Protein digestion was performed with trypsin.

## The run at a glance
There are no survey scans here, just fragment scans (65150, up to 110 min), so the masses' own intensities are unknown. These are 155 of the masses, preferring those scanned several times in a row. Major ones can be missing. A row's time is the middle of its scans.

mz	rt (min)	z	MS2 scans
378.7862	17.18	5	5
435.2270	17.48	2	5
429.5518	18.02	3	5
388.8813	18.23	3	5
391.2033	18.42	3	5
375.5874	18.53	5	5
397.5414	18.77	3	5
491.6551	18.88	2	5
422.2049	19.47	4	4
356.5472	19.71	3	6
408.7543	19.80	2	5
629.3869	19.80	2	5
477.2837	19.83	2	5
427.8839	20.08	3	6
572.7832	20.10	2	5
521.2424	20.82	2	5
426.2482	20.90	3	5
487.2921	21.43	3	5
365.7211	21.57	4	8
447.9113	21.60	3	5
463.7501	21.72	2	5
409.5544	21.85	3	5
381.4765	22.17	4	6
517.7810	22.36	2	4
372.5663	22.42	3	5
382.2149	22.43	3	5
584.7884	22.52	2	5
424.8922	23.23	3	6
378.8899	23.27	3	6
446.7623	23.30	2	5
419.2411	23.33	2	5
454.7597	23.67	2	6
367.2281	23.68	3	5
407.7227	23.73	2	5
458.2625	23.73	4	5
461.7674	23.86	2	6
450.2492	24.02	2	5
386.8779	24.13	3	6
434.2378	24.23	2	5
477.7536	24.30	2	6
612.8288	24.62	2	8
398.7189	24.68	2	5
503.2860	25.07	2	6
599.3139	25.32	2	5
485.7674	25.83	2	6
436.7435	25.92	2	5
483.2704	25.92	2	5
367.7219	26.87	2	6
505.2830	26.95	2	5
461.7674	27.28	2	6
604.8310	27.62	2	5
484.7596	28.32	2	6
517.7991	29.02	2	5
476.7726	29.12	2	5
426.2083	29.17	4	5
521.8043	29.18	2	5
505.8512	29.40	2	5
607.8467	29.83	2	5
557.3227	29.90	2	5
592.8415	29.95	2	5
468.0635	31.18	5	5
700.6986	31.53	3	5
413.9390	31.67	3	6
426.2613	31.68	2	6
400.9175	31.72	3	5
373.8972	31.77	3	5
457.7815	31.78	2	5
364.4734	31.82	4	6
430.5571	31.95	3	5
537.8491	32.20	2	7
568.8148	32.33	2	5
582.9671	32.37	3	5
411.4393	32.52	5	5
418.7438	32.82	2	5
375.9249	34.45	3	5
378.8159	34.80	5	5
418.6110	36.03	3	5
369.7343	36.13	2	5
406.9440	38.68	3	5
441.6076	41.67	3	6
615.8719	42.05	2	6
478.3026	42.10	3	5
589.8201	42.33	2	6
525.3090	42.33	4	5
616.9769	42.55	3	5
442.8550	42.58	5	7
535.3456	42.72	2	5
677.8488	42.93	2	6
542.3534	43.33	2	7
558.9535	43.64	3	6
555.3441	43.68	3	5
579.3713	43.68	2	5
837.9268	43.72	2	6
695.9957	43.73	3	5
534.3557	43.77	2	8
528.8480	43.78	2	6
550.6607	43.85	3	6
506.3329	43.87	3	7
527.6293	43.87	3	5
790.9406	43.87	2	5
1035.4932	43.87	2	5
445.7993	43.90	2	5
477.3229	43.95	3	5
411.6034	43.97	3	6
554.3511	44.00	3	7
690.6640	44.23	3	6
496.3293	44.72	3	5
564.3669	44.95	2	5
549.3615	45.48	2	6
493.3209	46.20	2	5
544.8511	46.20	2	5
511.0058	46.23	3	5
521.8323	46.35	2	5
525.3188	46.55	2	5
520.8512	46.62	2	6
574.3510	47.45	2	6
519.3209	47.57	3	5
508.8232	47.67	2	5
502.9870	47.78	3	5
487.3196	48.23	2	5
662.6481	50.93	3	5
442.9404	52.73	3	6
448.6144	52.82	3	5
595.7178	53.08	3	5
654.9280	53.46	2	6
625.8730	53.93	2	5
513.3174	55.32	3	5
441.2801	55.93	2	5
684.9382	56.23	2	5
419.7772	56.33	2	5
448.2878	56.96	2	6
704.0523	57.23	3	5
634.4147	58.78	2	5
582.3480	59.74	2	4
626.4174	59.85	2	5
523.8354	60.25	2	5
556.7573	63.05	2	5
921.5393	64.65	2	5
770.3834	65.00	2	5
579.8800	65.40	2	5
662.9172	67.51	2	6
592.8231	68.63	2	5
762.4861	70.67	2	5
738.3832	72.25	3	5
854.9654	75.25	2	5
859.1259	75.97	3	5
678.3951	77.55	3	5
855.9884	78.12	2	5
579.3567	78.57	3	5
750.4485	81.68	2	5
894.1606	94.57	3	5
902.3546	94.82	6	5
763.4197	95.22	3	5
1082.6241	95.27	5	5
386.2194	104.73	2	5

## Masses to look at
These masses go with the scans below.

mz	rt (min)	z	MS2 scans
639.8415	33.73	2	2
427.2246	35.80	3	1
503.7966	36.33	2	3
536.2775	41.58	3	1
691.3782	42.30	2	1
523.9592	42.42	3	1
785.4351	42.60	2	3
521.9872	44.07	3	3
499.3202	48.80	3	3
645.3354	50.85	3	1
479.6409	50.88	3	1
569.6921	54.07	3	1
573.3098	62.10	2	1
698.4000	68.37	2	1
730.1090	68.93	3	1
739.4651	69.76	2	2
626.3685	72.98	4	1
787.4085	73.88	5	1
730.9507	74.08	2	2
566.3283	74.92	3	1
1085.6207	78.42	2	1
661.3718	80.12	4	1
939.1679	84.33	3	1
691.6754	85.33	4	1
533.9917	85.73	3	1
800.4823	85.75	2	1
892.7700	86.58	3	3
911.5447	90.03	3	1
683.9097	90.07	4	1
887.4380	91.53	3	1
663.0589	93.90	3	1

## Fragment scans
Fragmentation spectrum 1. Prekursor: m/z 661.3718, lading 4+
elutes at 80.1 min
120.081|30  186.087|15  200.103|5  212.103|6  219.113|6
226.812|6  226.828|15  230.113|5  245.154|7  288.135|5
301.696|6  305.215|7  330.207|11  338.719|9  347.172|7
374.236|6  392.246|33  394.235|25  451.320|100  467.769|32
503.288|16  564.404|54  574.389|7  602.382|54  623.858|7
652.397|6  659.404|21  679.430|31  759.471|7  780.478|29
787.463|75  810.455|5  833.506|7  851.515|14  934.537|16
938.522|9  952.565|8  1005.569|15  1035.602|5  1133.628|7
Fragment ions: 451.320: y1; 564.404: y2; 679.430: y3; 780.478: y4; 851.515: y5; 952.565: y6; 392.246: b1; 602.382: b3; 659.404: b4; 787.463: b5; 934.537: b6; 1005.569: b7; 1133.628: b8; 833.506: y5-H2O; 1035.602: y7-H2O; 810.455: y13-H2O(2+); 574.389: a3; 759.471: a5; 186.087: int GQ; 200.103: int AQ; 212.103: int TQ-H2O; 219.113: int FA; 230.113: int TQ; 347.172: int QFA; 120.081: imm(F); 305.215: tag ion
Hits:
* [TMTpro]-SPLGQFAQLGGTQTTATDLK[TMTpro] | 0.99

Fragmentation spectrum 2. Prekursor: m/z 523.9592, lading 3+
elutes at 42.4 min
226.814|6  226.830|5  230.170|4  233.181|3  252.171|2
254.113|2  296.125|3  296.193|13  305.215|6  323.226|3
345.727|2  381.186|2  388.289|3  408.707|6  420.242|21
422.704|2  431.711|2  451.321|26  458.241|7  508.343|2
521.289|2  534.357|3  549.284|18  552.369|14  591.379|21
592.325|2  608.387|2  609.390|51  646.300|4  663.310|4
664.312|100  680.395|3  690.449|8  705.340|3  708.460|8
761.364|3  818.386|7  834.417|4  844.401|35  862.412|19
Fragment ions: 451.321: y1; 552.369: y2; 609.390: y3; 708.460: y4; 420.242: b1; 549.284: b2; 664.312: b3; 761.364: b4; 862.412: b5; 534.357: y2-H2O; 591.379: y3-H2O; 296.193: y3-H2O(2+); 690.449: y4-H2O; 345.727: y4-H2O(2+); 646.300: b3-H2O; 844.401: b5-H2O; 521.289: a2; 834.417: a5; 305.215: tag ion
Hits:
* [TMTpro]-N[Deamidated]EDPTVGTK[TMTpro] | 0.99

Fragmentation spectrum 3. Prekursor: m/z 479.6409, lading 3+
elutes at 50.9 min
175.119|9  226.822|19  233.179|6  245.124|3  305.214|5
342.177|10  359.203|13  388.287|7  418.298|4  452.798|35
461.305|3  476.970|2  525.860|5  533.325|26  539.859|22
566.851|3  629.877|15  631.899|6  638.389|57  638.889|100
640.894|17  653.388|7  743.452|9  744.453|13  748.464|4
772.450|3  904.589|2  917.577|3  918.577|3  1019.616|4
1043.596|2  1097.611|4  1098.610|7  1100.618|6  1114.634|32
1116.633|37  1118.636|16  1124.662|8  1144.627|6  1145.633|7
Fragment ions: 175.119: y1; 359.203: y3; 904.589: y5; 452.798: y5(2+); 1019.616: y6; 418.298: b1; 533.325: b2; 539.859: b4(2+); 631.899: b6(2+); 245.124: y2-NH3; 342.177: y3-NH3; 305.214: tag ion
Hits:
* [TMTpro]-IDIK[TMTpro]PSR | 0.95

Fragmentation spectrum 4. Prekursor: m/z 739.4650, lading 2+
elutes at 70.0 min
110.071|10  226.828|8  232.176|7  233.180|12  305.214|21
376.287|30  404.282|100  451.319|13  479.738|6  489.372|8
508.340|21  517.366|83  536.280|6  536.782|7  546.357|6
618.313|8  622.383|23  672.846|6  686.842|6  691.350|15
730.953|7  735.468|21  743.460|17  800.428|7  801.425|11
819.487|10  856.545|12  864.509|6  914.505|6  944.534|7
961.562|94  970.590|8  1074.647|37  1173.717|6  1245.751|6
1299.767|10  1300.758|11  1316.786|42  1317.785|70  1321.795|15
Fragment ions: 451.319: y1; 508.340: y2; 622.383: y3; 735.468: y4; 864.509: y5; 961.562: y6; 1074.647: y7; 404.282: b1; 517.366: b2; 743.460: b4; 856.545: b5; 970.590: b6; 944.534: y6-NH3; 376.287: a1; 489.372: a2; 730.953: prec-NH3(2+); 305.214: tag ion
Hits:
* [TMTpro]-VLPELNGK[TMTpro] | 0.98

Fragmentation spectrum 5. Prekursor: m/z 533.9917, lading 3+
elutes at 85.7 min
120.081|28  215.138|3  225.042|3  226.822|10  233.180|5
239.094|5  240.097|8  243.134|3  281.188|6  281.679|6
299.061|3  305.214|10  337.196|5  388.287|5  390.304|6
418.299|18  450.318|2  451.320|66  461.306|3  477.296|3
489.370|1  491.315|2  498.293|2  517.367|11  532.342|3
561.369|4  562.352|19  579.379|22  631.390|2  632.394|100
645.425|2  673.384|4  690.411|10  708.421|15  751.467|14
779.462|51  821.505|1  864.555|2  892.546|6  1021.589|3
Fragment ions: 451.320: y1; 579.379: y2; 708.421: y3; 821.505: y4; 418.299: b1; 517.367: b2; 632.394: b3; 779.462: b4; 892.546: b5; 1021.589: b6; 561.369: y2-H2O; 562.352: y2-NH3; 281.679: y2-NH3(2+); 690.411: y3-H2O; 390.304: a1; 489.370: a2; 751.467: a4; 864.555: a5; 215.138: int LE-CO; 243.134: int LE; 120.081: imm(F); 305.214: tag ion
Hits:
* [TMTpro]-LVDFLEQK[TMTpro] | 0.99

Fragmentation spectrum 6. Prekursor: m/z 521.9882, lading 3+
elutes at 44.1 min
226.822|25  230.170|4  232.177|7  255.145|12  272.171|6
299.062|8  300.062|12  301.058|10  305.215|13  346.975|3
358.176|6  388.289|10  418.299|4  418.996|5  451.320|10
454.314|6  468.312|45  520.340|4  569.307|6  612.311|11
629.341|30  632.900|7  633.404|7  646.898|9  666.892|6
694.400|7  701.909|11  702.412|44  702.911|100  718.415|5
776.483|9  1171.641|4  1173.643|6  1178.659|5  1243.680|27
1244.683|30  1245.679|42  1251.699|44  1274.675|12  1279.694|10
Fragment ions: 272.171: y2; 629.341: y5; 468.312: b3(2+); 646.898: b6(2+); 255.145: y2-NH3; 612.311: y5-NH3; 305.215: tag ion
Hits:
* [TMTpro]-PTK[TMTpro]PPYPR | 0.30

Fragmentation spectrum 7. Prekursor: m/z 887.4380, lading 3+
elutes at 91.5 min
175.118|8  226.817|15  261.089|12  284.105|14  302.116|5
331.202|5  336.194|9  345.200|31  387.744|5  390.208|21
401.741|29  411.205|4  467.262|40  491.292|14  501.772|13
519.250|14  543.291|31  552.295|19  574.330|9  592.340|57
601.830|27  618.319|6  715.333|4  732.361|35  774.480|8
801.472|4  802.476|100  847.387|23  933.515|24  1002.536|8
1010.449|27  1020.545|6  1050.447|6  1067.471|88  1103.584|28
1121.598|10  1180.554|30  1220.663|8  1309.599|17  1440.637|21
Fragment ions: 175.118: y1; 390.208: y3; 519.250: y4; 618.319: y5; 732.361: y6; 847.387: y7; 1010.449: y8; 1067.471: y9; 1180.554: y10; 1309.599: y11; 1440.637: y12; 491.292: b1; 592.340: b2; 802.476: b4; 933.515: b5; 1020.545: b6; 1121.598: b7; 1220.663: b8; 715.333: y6-NH3; 1050.447: y9-NH3; 574.330: b2-H2O; 1002.536: b6-H2O; 1103.584: b7-H2O; 774.480: a4; 261.089: int ME
Hits:
* [TMTpro]-WTPIMSTVMEIGYDNVESQR | 0.99

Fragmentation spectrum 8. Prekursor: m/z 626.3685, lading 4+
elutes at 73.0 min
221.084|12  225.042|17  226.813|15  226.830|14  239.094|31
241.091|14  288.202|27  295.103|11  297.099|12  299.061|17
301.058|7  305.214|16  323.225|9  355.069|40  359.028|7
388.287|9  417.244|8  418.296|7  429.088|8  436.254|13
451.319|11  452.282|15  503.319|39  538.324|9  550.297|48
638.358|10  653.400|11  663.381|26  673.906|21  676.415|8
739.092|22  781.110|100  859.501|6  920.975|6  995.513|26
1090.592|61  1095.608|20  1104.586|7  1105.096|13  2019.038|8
Fragment ions: 288.202: y2; 417.244: y3; 538.324: y6(2+); 503.319: y7(3+); 452.282: b1; 638.358: b2; 995.513: b5; 739.092: b10(3+); 305.214: tag ion
Hits:
* [TMTpro]-FWELDK[TMTpro]PK[TMTpro]EELR | 0.99

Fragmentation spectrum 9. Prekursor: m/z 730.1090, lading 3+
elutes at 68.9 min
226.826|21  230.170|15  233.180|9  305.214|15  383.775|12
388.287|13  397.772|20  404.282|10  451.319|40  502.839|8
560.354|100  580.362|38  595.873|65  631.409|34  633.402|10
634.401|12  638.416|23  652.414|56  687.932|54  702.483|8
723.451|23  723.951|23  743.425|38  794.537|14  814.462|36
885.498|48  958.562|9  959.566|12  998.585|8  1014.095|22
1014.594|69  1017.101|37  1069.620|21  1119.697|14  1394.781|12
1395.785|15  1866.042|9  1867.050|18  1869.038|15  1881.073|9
Fragment ions: 451.319: y1; 580.362: y2; 743.425: y3; 814.462: y4; 885.498: y5; 998.585: y6; 1069.620: y7; 1394.781: y10; 794.537: b2; 397.772: b2(2+); 502.839: b4(2+); 1119.697: b5; 560.354: b5(2+); 595.873: b6(2+); 652.414: b7(2+); 687.932: b8(2+); 723.451: b9(2+); 305.214: tag ion; 723.951: b9(2+) 13C; 1395.785: y10 13C
Hits:
* [TMTpro]-GK[TMTpro]PLDAIAAYEK[TMTpro] | 0.99

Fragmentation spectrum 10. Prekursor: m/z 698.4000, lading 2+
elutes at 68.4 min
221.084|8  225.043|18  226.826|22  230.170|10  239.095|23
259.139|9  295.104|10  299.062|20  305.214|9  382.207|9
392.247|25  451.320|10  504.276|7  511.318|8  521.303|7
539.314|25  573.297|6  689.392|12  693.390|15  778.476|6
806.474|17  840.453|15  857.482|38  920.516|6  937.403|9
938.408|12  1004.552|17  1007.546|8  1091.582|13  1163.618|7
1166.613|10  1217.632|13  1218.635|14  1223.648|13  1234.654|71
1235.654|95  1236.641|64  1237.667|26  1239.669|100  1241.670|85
Fragment ions: 857.482: y8; 1004.552: y9; 392.247: b1; 539.314: b2; 693.390: b4; 806.474: b5; 920.516: b6; 1007.546: b7; 259.139: y2-NH3; 573.297: y5-NH3; 840.453: y8-NH3; 521.303: b2-H2O; 511.318: a2; 778.476: a5; 689.392: prec-H2O(2+); 382.207: int PGIN; 305.214: tag ion
Hits:
* [TMTpro]-SFPGINSLTR | 0.99

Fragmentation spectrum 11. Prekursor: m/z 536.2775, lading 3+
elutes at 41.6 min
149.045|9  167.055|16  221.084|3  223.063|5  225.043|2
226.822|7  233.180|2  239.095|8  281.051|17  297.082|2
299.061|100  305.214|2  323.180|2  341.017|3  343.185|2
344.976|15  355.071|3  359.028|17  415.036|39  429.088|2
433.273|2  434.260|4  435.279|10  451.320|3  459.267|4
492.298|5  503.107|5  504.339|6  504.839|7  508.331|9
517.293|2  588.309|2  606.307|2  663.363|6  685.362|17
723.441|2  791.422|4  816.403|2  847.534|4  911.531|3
Fragment ions: 459.267: y4; 588.309: y5; 685.362: y6; 343.185: y6(2+); 816.403: y7; 434.260: b1; 663.363: b3; 791.422: b4; 517.293: b2-H2O; 305.214: tag ion
Hits:
* [TMTpro]-ETQQMPEVGQR | 0.90

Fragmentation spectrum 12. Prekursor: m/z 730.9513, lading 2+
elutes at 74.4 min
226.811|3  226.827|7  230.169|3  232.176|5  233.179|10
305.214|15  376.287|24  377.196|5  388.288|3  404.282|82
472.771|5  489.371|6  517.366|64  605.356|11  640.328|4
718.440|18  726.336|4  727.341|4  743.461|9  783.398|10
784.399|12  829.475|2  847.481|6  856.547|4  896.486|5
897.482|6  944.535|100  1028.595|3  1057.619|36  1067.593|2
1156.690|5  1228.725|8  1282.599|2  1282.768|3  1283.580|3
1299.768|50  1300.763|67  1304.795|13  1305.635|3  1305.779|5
Relative to scan 4, the neutral mass is about 17.03 Da lighter. The peaks in common include scan 4's b1, b2, b4 and b5. Shifted by that mass: that scan's y3 to 605.356, y4 to 718.440, y5 to 847.481, y6 to 944.535, y7 to 1057.619.
Fragment ions: 605.356: y3; 718.440: y4; 847.481: y5; 944.535: y6; 472.771: y6(2+); 1057.619: y7; 404.282: b1; 517.366: b2; 743.461: b4; 856.547: b5; 829.475: y5-H2O; 376.287: a1; 489.371: a2; 305.214: tag ion
Hits:
* [TMTpro]-VLPELN[Ammonia-loss]GK[TMTpro] | 0.70

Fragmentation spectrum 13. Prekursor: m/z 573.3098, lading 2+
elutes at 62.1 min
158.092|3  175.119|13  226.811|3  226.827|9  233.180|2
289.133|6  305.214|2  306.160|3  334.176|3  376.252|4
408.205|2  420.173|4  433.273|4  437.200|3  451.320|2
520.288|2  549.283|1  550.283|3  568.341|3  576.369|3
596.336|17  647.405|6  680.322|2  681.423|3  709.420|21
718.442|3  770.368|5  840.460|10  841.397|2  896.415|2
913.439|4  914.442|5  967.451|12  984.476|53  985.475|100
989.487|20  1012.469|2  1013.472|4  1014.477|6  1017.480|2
Fragment ions: 175.119: y1; 306.160: y2; 437.200: y3; 550.283: y4; 770.368: y6; 376.252: b1; 433.273: b2; 596.336: b3; 709.420: b4; 840.460: b5; 158.092: y1-NH3; 289.133: y2-NH3; 420.173: y3-NH3; 568.341: a3; 681.423: a4; 334.176: int GYL; 305.214: tag ion
Hits:
* [TMTpro]-AGYLMMR | 0.99

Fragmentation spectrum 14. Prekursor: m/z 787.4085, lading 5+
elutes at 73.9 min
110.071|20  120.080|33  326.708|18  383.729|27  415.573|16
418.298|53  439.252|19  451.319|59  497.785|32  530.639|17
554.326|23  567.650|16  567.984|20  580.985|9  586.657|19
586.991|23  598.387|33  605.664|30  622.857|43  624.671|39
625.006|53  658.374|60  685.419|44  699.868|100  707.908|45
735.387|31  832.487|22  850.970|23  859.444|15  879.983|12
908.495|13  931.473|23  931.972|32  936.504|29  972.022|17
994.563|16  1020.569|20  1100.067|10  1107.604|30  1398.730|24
Fragment ions: 451.319: y1; 598.387: y2; 685.419: y3; 832.487: y4; 1020.569: y6; 1107.604: y7; 1398.730: y10; 699.868: y10(2+); 735.387: y11(2+); 859.444: y13(2+); 931.473: y15(2+); 418.298: b1; 326.708: b3(2+); 383.729: b4(2+); 994.563: b6; 497.785: b6(2+); 554.326: b7(2+); 622.857: b8(2+); 415.573: b8(3+); 658.374: b9(2+); 439.252: b9(3+); 707.908: b10(2+); 850.970: b13(2+); 567.650: b13(3+); 586.657: b14(3+); 605.664: b15(3+); 936.504: b16(2+); 624.671: b16(3+); 972.022: b17(2+); 1100.067: b20-NH3(2+); 110.071: imm(H); 120.080: imm(F); 567.984: b13(3+) 13C; 586.991: b14(3+) 13C; 625.006: b16(3+) 13C; 931.972: y15(2+) 13C
Hits:
* [TMTpro]-LPHNIDLHAVTGQGGGAEGSFTAPGHSSTFSFK[TMTpro] | 0.99

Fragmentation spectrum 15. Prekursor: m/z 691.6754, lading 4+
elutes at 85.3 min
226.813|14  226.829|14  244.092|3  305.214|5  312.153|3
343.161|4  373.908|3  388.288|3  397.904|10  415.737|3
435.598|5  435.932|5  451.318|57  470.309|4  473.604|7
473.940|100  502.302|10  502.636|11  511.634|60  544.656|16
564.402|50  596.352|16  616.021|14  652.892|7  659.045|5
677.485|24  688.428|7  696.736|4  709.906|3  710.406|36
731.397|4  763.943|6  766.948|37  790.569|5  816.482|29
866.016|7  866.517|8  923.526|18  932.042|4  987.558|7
Fragment ions: 451.318: y1; 564.402: y2; 677.485: y3; 790.569: y4; 470.309: b3(2+); 596.352: b5(2+); 397.904: b5(3+); 652.892: b6(2+); 435.598: b6(3+); 710.406: b7(2+); 473.940: b7(3+); 766.948: b8(2+); 511.634: b8(3+); 816.482: b9(2+); 544.656: b9(3+); 866.016: b10(2+); 923.526: b11(2+); 616.021: b11(3+); 987.558: b12(2+); 244.092: int DQ; 343.161: int VDQ; 305.214: tag ion; 435.932: b6(3+) 13C; 866.517: b10(2+) 13C
Hits:
* [TMTpro]-TK[TMTpro]THDIDLVVDQLILK[TMTpro] | 0.99

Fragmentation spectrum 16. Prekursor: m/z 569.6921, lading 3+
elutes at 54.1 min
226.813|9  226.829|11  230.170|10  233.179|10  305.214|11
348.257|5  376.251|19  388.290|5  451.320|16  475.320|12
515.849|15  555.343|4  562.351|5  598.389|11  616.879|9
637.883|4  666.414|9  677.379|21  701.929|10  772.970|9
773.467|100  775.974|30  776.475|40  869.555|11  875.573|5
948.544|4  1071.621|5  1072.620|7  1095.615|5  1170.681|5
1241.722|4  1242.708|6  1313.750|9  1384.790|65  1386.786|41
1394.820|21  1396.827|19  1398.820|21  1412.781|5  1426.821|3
Fragment ions: 451.320: y1; 598.389: y2; 515.849: y3(2+); 616.879: y5(2+); 666.414: y6(2+); 376.251: b1; 475.320: b2; 562.351: b3; 677.379: b4; 555.343: b5(2+); 348.257: a1; 305.214: tag ion
Hits:
* [TMTpro]-AVSDK[TMTpro]FK[TMTpro] | 0.99

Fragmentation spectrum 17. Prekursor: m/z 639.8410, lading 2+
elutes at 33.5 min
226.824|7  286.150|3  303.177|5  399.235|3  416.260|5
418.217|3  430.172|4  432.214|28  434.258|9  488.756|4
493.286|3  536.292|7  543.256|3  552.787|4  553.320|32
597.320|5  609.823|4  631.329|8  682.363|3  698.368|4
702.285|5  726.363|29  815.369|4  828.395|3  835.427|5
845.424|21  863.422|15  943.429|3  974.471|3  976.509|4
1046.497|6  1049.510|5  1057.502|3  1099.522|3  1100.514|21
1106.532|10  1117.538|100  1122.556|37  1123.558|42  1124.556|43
Fragment ions: 303.177: y2; 416.260: y3; 553.320: y4; 682.363: y5; 845.424: y6; 434.258: b1; 597.320: b2; 726.363: b3; 863.422: b4; 432.214: b4(2+); 976.509: b5; 488.756: b5(2+); 552.787: b6(2+); 286.150: y2-NH3; 399.235: y3-NH3; 536.292: y4-NH3; 828.395: y6-NH3; 698.368: a3; 835.427: a4; 631.329: prec-NH3(2+); 430.172: int YEH; 543.256: int YEHL
Hits:
* [TMTpro]-EYEHLQR | 0.99

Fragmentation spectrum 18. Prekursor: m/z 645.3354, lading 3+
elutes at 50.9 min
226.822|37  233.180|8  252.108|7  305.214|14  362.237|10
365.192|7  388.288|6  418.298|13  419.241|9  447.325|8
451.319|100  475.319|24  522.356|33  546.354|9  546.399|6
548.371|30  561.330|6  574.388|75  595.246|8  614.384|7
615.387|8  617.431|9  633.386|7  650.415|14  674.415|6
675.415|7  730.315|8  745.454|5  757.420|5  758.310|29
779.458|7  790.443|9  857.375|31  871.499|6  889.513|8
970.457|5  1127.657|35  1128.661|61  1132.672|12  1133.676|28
Fragment ions: 451.319: y1; 522.356: y2; 650.415: y3; 779.458: y4; 252.108: b2; 365.192: b3; 595.246: b5; 758.310: b6; 857.375: b7; 970.457: b8; 633.386: y3-NH3; 889.513: y5-H2O; 730.315: a6; 305.214: tag ion
Hits:
* NHLDDYVIGQEQAK[TMTpro] | 0.99

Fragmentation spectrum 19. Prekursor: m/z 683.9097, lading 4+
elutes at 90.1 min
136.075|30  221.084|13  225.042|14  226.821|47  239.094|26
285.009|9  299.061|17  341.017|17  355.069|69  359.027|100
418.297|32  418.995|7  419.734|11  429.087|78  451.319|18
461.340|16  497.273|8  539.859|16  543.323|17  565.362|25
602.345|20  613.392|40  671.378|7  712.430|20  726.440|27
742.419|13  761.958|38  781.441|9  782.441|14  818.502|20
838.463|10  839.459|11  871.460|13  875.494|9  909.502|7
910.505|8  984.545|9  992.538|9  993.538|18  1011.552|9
Fragment ions: 543.323: y5; 671.378: y6; 742.419: y7; 871.460: y8; 984.545: y9; 539.859: b4(2+); 613.392: b5(2+); 726.440: b7(2+); 761.958: b8(2+); 818.502: b9(2+)
Hits:
* [TMTpro]-K[TMTpro]LEVFPEALLIEAQPLTGR | 0.99
Probably mixed in: [TMTpro]-YVDVGATYYFNK[TMTpro] [z=3] - 451.319: y1; 565.362: y2; 712.430: y3; 781.441: b4; 838.463: b5; 875.494: y4; 909.502: b6

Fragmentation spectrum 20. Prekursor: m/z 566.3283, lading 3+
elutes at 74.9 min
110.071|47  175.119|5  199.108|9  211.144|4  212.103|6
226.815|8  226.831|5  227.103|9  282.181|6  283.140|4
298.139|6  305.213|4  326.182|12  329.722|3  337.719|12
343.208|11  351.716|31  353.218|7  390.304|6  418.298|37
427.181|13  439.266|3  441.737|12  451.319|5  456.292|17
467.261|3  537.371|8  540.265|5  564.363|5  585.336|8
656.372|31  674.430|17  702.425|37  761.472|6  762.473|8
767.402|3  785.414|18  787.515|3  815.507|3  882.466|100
Fragment ions: 175.119: y1; 343.208: y3; 456.292: y4; 585.336: y5; 656.372: y6; 785.414: y7; 882.466: y8; 441.737: y8(2+); 418.298: b1; 702.425: b3; 351.716: b3(2+); 815.507: b4; 326.182: y3-NH3; 439.266: y4-NH3; 767.402: y7-H2O; 390.304: a1; 537.371: a2; 674.430: a3; 787.515: a4; 199.108: int PE-CO; 211.144: int IP; 227.103: int PE; 282.181: int IPA; 298.139: int PEA; 427.181: int PEAE; 540.265: int PEAEI; 110.071: imm(H); 305.213: tag ion
Hits:
* [TMTpro]-LFHIPEAEIPAR | 0.99

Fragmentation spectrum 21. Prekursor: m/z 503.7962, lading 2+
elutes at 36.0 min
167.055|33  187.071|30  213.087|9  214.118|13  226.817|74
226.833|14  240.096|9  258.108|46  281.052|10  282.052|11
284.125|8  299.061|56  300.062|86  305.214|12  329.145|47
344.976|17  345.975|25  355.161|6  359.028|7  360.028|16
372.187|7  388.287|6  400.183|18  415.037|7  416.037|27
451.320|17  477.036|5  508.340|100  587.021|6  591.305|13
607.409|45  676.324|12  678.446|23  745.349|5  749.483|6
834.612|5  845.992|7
Fragment ions: 451.320: y1; 508.340: y2; 607.409: y3; 678.446: y4; 749.483: y5; 187.071: b2; 258.108: b3; 329.145: b4; 400.183: b5; 240.096: b3-H2O; 372.187: a5; 214.118: int AAA; 305.214: tag ion
Hits:
* DAAAAVGK[TMTpro] | 0.99

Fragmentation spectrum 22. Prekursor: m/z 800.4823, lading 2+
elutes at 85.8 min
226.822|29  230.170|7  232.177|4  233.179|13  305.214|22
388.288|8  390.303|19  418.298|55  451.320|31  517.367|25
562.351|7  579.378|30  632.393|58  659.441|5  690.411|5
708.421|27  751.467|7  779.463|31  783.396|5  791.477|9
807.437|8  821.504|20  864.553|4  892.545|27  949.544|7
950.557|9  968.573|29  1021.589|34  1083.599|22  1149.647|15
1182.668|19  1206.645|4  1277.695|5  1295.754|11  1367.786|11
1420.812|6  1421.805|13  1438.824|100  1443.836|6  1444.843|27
Same neutral mass as scan 5, in a different charge state and at about the same time. Shared peaks include scan 5's b3, b4, b5, b6, y1, y2, y3 and y4.
Fragment ions: 451.320: y1; 579.378: y2; 708.421: y3; 821.504: y4; 968.573: y5; 1083.599: y6; 1182.668: y7; 418.298: b1; 517.367: b2; 632.393: b3; 779.463: b4; 892.545: b5; 1021.589: b6; 1149.647: b7; 562.351: y2-NH3; 690.411: y3-H2O; 950.557: y5-H2O; 390.303: a1; 751.467: a4; 864.553: a5; 791.477: prec-H2O(2+); 305.214: tag ion
Hits:
* [TMTpro]-LVDFLEQK[TMTpro] | 0.99

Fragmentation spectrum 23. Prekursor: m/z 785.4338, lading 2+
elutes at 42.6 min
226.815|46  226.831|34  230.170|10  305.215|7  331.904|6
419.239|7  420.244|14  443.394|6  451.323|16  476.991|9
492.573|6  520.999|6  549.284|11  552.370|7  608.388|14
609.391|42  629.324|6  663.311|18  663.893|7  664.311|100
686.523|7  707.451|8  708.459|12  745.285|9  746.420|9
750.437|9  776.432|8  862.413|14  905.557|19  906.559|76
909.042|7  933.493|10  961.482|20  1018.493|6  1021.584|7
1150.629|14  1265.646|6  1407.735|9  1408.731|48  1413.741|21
Same neutral mass as scan 2, at another charge and at about the same time. Shared peaks include that scan's b1, b2, b3, b5, y1, y2, y3 and y4.
Fragment ions: 451.323: y1; 552.370: y2; 609.391: y3; 708.459: y4; 906.559: y6; 1021.584: y7; 1150.629: y8; 420.244: b1; 549.284: b2; 664.311: b3; 862.413: b5; 961.482: b6; 1018.493: b7; 776.432: prec-H2O(2+); 305.215: tag ion
Hits:
* [TMTpro]-N[Deamidated]EDPTVGTK[TMTpro] | 0.99

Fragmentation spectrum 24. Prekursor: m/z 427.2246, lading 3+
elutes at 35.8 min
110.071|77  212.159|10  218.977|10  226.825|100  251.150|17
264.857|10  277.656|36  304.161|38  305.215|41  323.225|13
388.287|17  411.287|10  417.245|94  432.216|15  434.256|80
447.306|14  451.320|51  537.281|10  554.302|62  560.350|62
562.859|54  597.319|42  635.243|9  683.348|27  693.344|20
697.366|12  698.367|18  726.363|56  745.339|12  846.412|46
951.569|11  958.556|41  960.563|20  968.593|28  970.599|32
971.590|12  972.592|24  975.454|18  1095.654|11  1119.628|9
Against scan 17, the neutral mass is about 0.98 Da heavier. The peaks in common include scan 17's b1, b2, b3 and b4(2+). Shifted by that mass: scan 17's y2 to 304.161, y3 to 417.245, y4 to 554.302, y5 to 683.348, y6 to 846.412.
Fragment ions: 304.161: y2; 417.245: y3; 554.302: y4; 277.656: y4(2+); 683.348: y5; 846.412: y6; 434.256: b1; 597.319: b2; 726.363: b3; 432.216: b4(2+); 537.281: y4-NH3; 698.367: a3; 251.150: int HL; 110.071: imm(H); 305.215: tag ion
Hits:
* [TMTpro]-EYEHLQ[Deamidated]R | 0.99

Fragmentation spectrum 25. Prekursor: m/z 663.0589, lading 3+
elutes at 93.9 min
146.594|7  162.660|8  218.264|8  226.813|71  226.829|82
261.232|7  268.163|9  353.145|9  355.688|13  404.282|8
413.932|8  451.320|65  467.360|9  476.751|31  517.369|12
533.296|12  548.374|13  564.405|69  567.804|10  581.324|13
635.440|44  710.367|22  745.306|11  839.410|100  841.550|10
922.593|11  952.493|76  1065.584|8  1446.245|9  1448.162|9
Fragment ions: 451.320: y1; 564.405: y2; 635.440: y3; 922.593: y6; 581.324: b2; 710.367: b3; 839.410: b4; 952.493: b5; 1065.584: b6
Hits:
* [TMTpro]-Q[Deamidated]FEELISSLALK[TMTpro] | 0.98

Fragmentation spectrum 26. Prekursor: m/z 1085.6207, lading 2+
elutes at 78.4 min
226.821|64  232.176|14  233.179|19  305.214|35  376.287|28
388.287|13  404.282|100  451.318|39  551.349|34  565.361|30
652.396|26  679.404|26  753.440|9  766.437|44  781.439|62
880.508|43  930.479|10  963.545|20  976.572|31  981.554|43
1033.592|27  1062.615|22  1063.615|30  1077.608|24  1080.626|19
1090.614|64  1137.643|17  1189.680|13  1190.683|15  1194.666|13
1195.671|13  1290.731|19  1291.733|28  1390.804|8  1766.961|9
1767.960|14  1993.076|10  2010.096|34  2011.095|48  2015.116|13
Fragment ions: 451.318: y1; 565.361: y2; 679.404: y3; 766.437: y4; 976.572: y6; 1033.592: y7; 1090.614: y8; 1189.680: y9; 1290.731: y10; 1766.961: y14; 404.282: b1; 551.349: b2; 652.396: b3; 781.439: b4; 880.508: b5; 981.554: b6; 1080.626: b7; 1137.643: b8; 1194.666: b9; 963.545: b6-H2O; 1062.615: b7-H2O; 376.287: a1; 753.440: a4; 305.214: tag ion; 1190.683: y9 13C; 1195.671: b9 13C; 1291.733: y10 13C; 1767.960: y14 13C
Hits:
* [TMTpro]-VFTEVTVGGPLSNNK[TMTpro] | 0.99

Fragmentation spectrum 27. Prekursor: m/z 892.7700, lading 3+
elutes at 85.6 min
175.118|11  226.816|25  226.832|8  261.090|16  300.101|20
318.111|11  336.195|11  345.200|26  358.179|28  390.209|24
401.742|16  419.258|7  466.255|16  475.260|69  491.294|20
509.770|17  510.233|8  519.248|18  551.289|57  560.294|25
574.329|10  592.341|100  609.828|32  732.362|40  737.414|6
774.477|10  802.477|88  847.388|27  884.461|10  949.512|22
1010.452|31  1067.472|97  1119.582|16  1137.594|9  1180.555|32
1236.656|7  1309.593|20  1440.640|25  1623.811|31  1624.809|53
Relative to scan 7, the neutral mass is about 16.00 Da heavier. Recurring here: that scan's y4, y6, y7, y8, y9, y10, y11 and y12. Moved by the same mass: that scan's b5 to 949.512, b7 to 1137.594, b8 to 1236.656.
Fragment ions: 175.118: y1; 390.209: y3; 519.248: y4; 732.362: y6; 847.388: y7; 1010.452: y8; 1067.472: y9; 1180.555: y10; 1309.593: y11; 1440.640: y12; 491.294: b1; 592.341: b2; 802.477: b4; 949.512: b5; 1137.594: b7; 1236.656: b8; 574.329: b2-H2O; 1119.582: b7-H2O; 774.477: a4; 261.090: int ME; 358.179: int PIM[Oxidation]
Hits:
* [TMTpro]-WTPIM[Oxidation]STVMEIGYDNVESQR | 0.99

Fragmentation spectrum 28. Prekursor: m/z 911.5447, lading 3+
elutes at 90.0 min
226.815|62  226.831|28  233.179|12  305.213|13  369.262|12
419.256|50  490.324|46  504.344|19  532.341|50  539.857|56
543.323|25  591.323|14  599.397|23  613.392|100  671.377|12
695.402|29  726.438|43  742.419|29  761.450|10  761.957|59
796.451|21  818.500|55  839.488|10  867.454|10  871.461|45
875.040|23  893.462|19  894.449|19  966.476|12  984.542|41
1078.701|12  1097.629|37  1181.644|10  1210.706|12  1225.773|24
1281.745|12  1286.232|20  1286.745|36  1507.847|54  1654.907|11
Same neutral mass as scan 19, at another charge and at about the same time. Recurring here: scan 19's b7(2+), b8(2+), b9(2+), y5, y6, y7, y8 and y9.
Fragment ions: 543.323: y5; 671.377: y6; 742.419: y7; 871.461: y8; 984.542: y9; 1097.629: y10; 1210.706: y11; 1281.745: y12; 1507.847: y14; 1654.907: y15; 369.262: b1(2+); 490.324: b3(2+); 1078.701: b4; 539.857: b4(2+); 1225.773: b5; 613.392: b5(2+); 726.438: b7(2+); 761.957: b8(2+); 818.500: b9(2+); 875.040: b10(2+); 305.213: tag ion
Hits:
* [TMTpro]-K[TMTpro]LEVFPEALLIEAQPLTGR | 0.99

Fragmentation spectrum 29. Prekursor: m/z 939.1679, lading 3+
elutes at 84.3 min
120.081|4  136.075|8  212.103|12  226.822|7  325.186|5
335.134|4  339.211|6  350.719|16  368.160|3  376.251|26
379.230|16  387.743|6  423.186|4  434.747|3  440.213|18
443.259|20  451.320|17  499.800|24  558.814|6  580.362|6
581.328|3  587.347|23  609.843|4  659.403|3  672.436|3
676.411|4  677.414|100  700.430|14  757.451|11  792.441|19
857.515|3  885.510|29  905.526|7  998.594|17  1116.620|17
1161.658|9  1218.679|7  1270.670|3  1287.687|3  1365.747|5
Fragment ions: 451.320: y1; 580.362: y2; 677.414: y3; 339.211: y3(2+); 792.441: y4; 905.526: y5; 1116.620: y7; 558.814: y7(2+); 1287.687: y9; 376.251: b1; 587.347: b3; 700.430: b4; 757.451: b5; 885.510: b6; 998.594: b7; 1161.658: b8; 1218.679: b9; 1365.747: b10; 659.403: y3-H2O; 672.436: a4; 857.515: a6; 212.103: int PN; 325.186: int PNL; 335.134: int YGN; 368.160: int YGF; 440.213: int PNLD; 120.081: imm(F); 136.075: imm(Y)
Hits:
* [TMTpro]-APNLGQLYGFYGNPNLDPEK[TMTpro] | 0.99

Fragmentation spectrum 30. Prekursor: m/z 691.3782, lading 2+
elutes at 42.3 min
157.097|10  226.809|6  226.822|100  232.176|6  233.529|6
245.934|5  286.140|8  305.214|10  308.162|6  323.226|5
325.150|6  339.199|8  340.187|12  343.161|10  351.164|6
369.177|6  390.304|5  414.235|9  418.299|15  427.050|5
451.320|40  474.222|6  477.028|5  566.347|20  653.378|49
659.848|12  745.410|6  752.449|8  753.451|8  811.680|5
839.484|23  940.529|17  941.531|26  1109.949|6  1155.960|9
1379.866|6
Fragment ions: 451.320: y1; 566.347: y2; 653.378: y3; 752.449: y4; 839.484: y5; 940.529: y6; 157.097: b2; 286.140: b3; 343.161: b4; 325.150: b4-H2O; 305.214: tag ion
Hits:
* GVEGVTSVSDK[TMTpro] | 0.99

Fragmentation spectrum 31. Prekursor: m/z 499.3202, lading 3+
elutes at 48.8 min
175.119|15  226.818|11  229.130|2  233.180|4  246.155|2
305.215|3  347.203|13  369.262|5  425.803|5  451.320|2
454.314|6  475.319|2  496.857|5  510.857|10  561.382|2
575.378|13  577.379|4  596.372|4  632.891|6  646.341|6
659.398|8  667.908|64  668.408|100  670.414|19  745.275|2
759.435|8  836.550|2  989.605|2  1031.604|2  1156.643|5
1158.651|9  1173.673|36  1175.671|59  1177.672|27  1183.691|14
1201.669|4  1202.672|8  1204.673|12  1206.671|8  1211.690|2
Fragment ions: 175.119: y1; 246.155: y2; 347.203: y3; 759.435: y7; 369.262: b1(2+); 425.803: b2(2+); 454.314: b3(2+); 510.857: b4(2+); 575.378: b5(2+); 229.130: y2-NH3; 305.215: tag ion
Hits:
* [TMTpro]-K[TMTpro]IGLETAR | 0.99

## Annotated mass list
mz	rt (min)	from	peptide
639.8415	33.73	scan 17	[TMTpro]-EYEHLQR
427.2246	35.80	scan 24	[TMTpro]-EYEHLQ[Deamidated]R
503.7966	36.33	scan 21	DAAAAVGK[TMTpro]
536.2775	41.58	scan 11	[TMTpro]-ETQQMPEVGQR
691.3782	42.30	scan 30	GVEGVTSVSDK[TMTpro]
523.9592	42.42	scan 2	[TMTpro]-N[Deamidated]EDPTVGTK[TMTpro]
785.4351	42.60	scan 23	[TMTpro]-N[Deamidated]EDPTVGTK[TMTpro]
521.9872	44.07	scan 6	[TMTpro]-PTK[TMTpro]PPYPR (only a guess)
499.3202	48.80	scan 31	[TMTpro]-K[TMTpro]IGLETAR
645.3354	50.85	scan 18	NHLDDYVIGQEQAK[TMTpro]
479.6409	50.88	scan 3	[TMTpro]-IDIK[TMTpro]PSR
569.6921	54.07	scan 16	[TMTpro]-AVSDK[TMTpro]FK[TMTpro]
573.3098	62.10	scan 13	[TMTpro]-AGYLMMR
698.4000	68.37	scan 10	[TMTpro]-SFPGINSLTR
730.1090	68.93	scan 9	[TMTpro]-GK[TMTpro]PLDAIAAYEK[TMTpro]
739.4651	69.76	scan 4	[TMTpro]-VLPELNGK[TMTpro]
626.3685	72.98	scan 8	[TMTpro]-FWELDK[TMTpro]PK[TMTpro]EELR
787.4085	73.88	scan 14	[TMTpro]-LPHNIDLHAVTGQGGGAEGSFTAPGHSSTFSFK[TMTpro]
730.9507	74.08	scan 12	[TMTpro]-VLPELN[Ammonia-loss]GK[TMTpro] (uncertain)
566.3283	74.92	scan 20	[TMTpro]-LFHIPEAEIPAR
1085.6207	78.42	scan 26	[TMTpro]-VFTEVTVGGPLSNNK[TMTpro]
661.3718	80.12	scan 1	[TMTpro]-SPLGQFAQLGGTQTTATDLK[TMTpro]
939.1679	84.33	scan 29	[TMTpro]-APNLGQLYGFYGNPNLDPEK[TMTpro]
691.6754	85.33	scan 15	[TMTpro]-TK[TMTpro]THDIDLVVDQLILK[TMTpro]
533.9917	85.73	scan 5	[TMTpro]-LVDFLEQK[TMTpro]
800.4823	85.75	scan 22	[TMTpro]-LVDFLEQK[TMTpro]
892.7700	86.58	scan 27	[TMTpro]-WTPIM[Oxidation]STVMEIGYDNVESQR
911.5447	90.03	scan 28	[TMTpro]-K[TMTpro]LEVFPEALLIEAQPLTGR
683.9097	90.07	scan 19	[TMTpro]-K[TMTpro]LEVFPEALLIEAQPLTGR
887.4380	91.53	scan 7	[TMTpro]-WTPIMSTVMEIGYDNVESQR
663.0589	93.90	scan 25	[TMTpro]-Q[Deamidated]FEELISSLALK[TMTpro]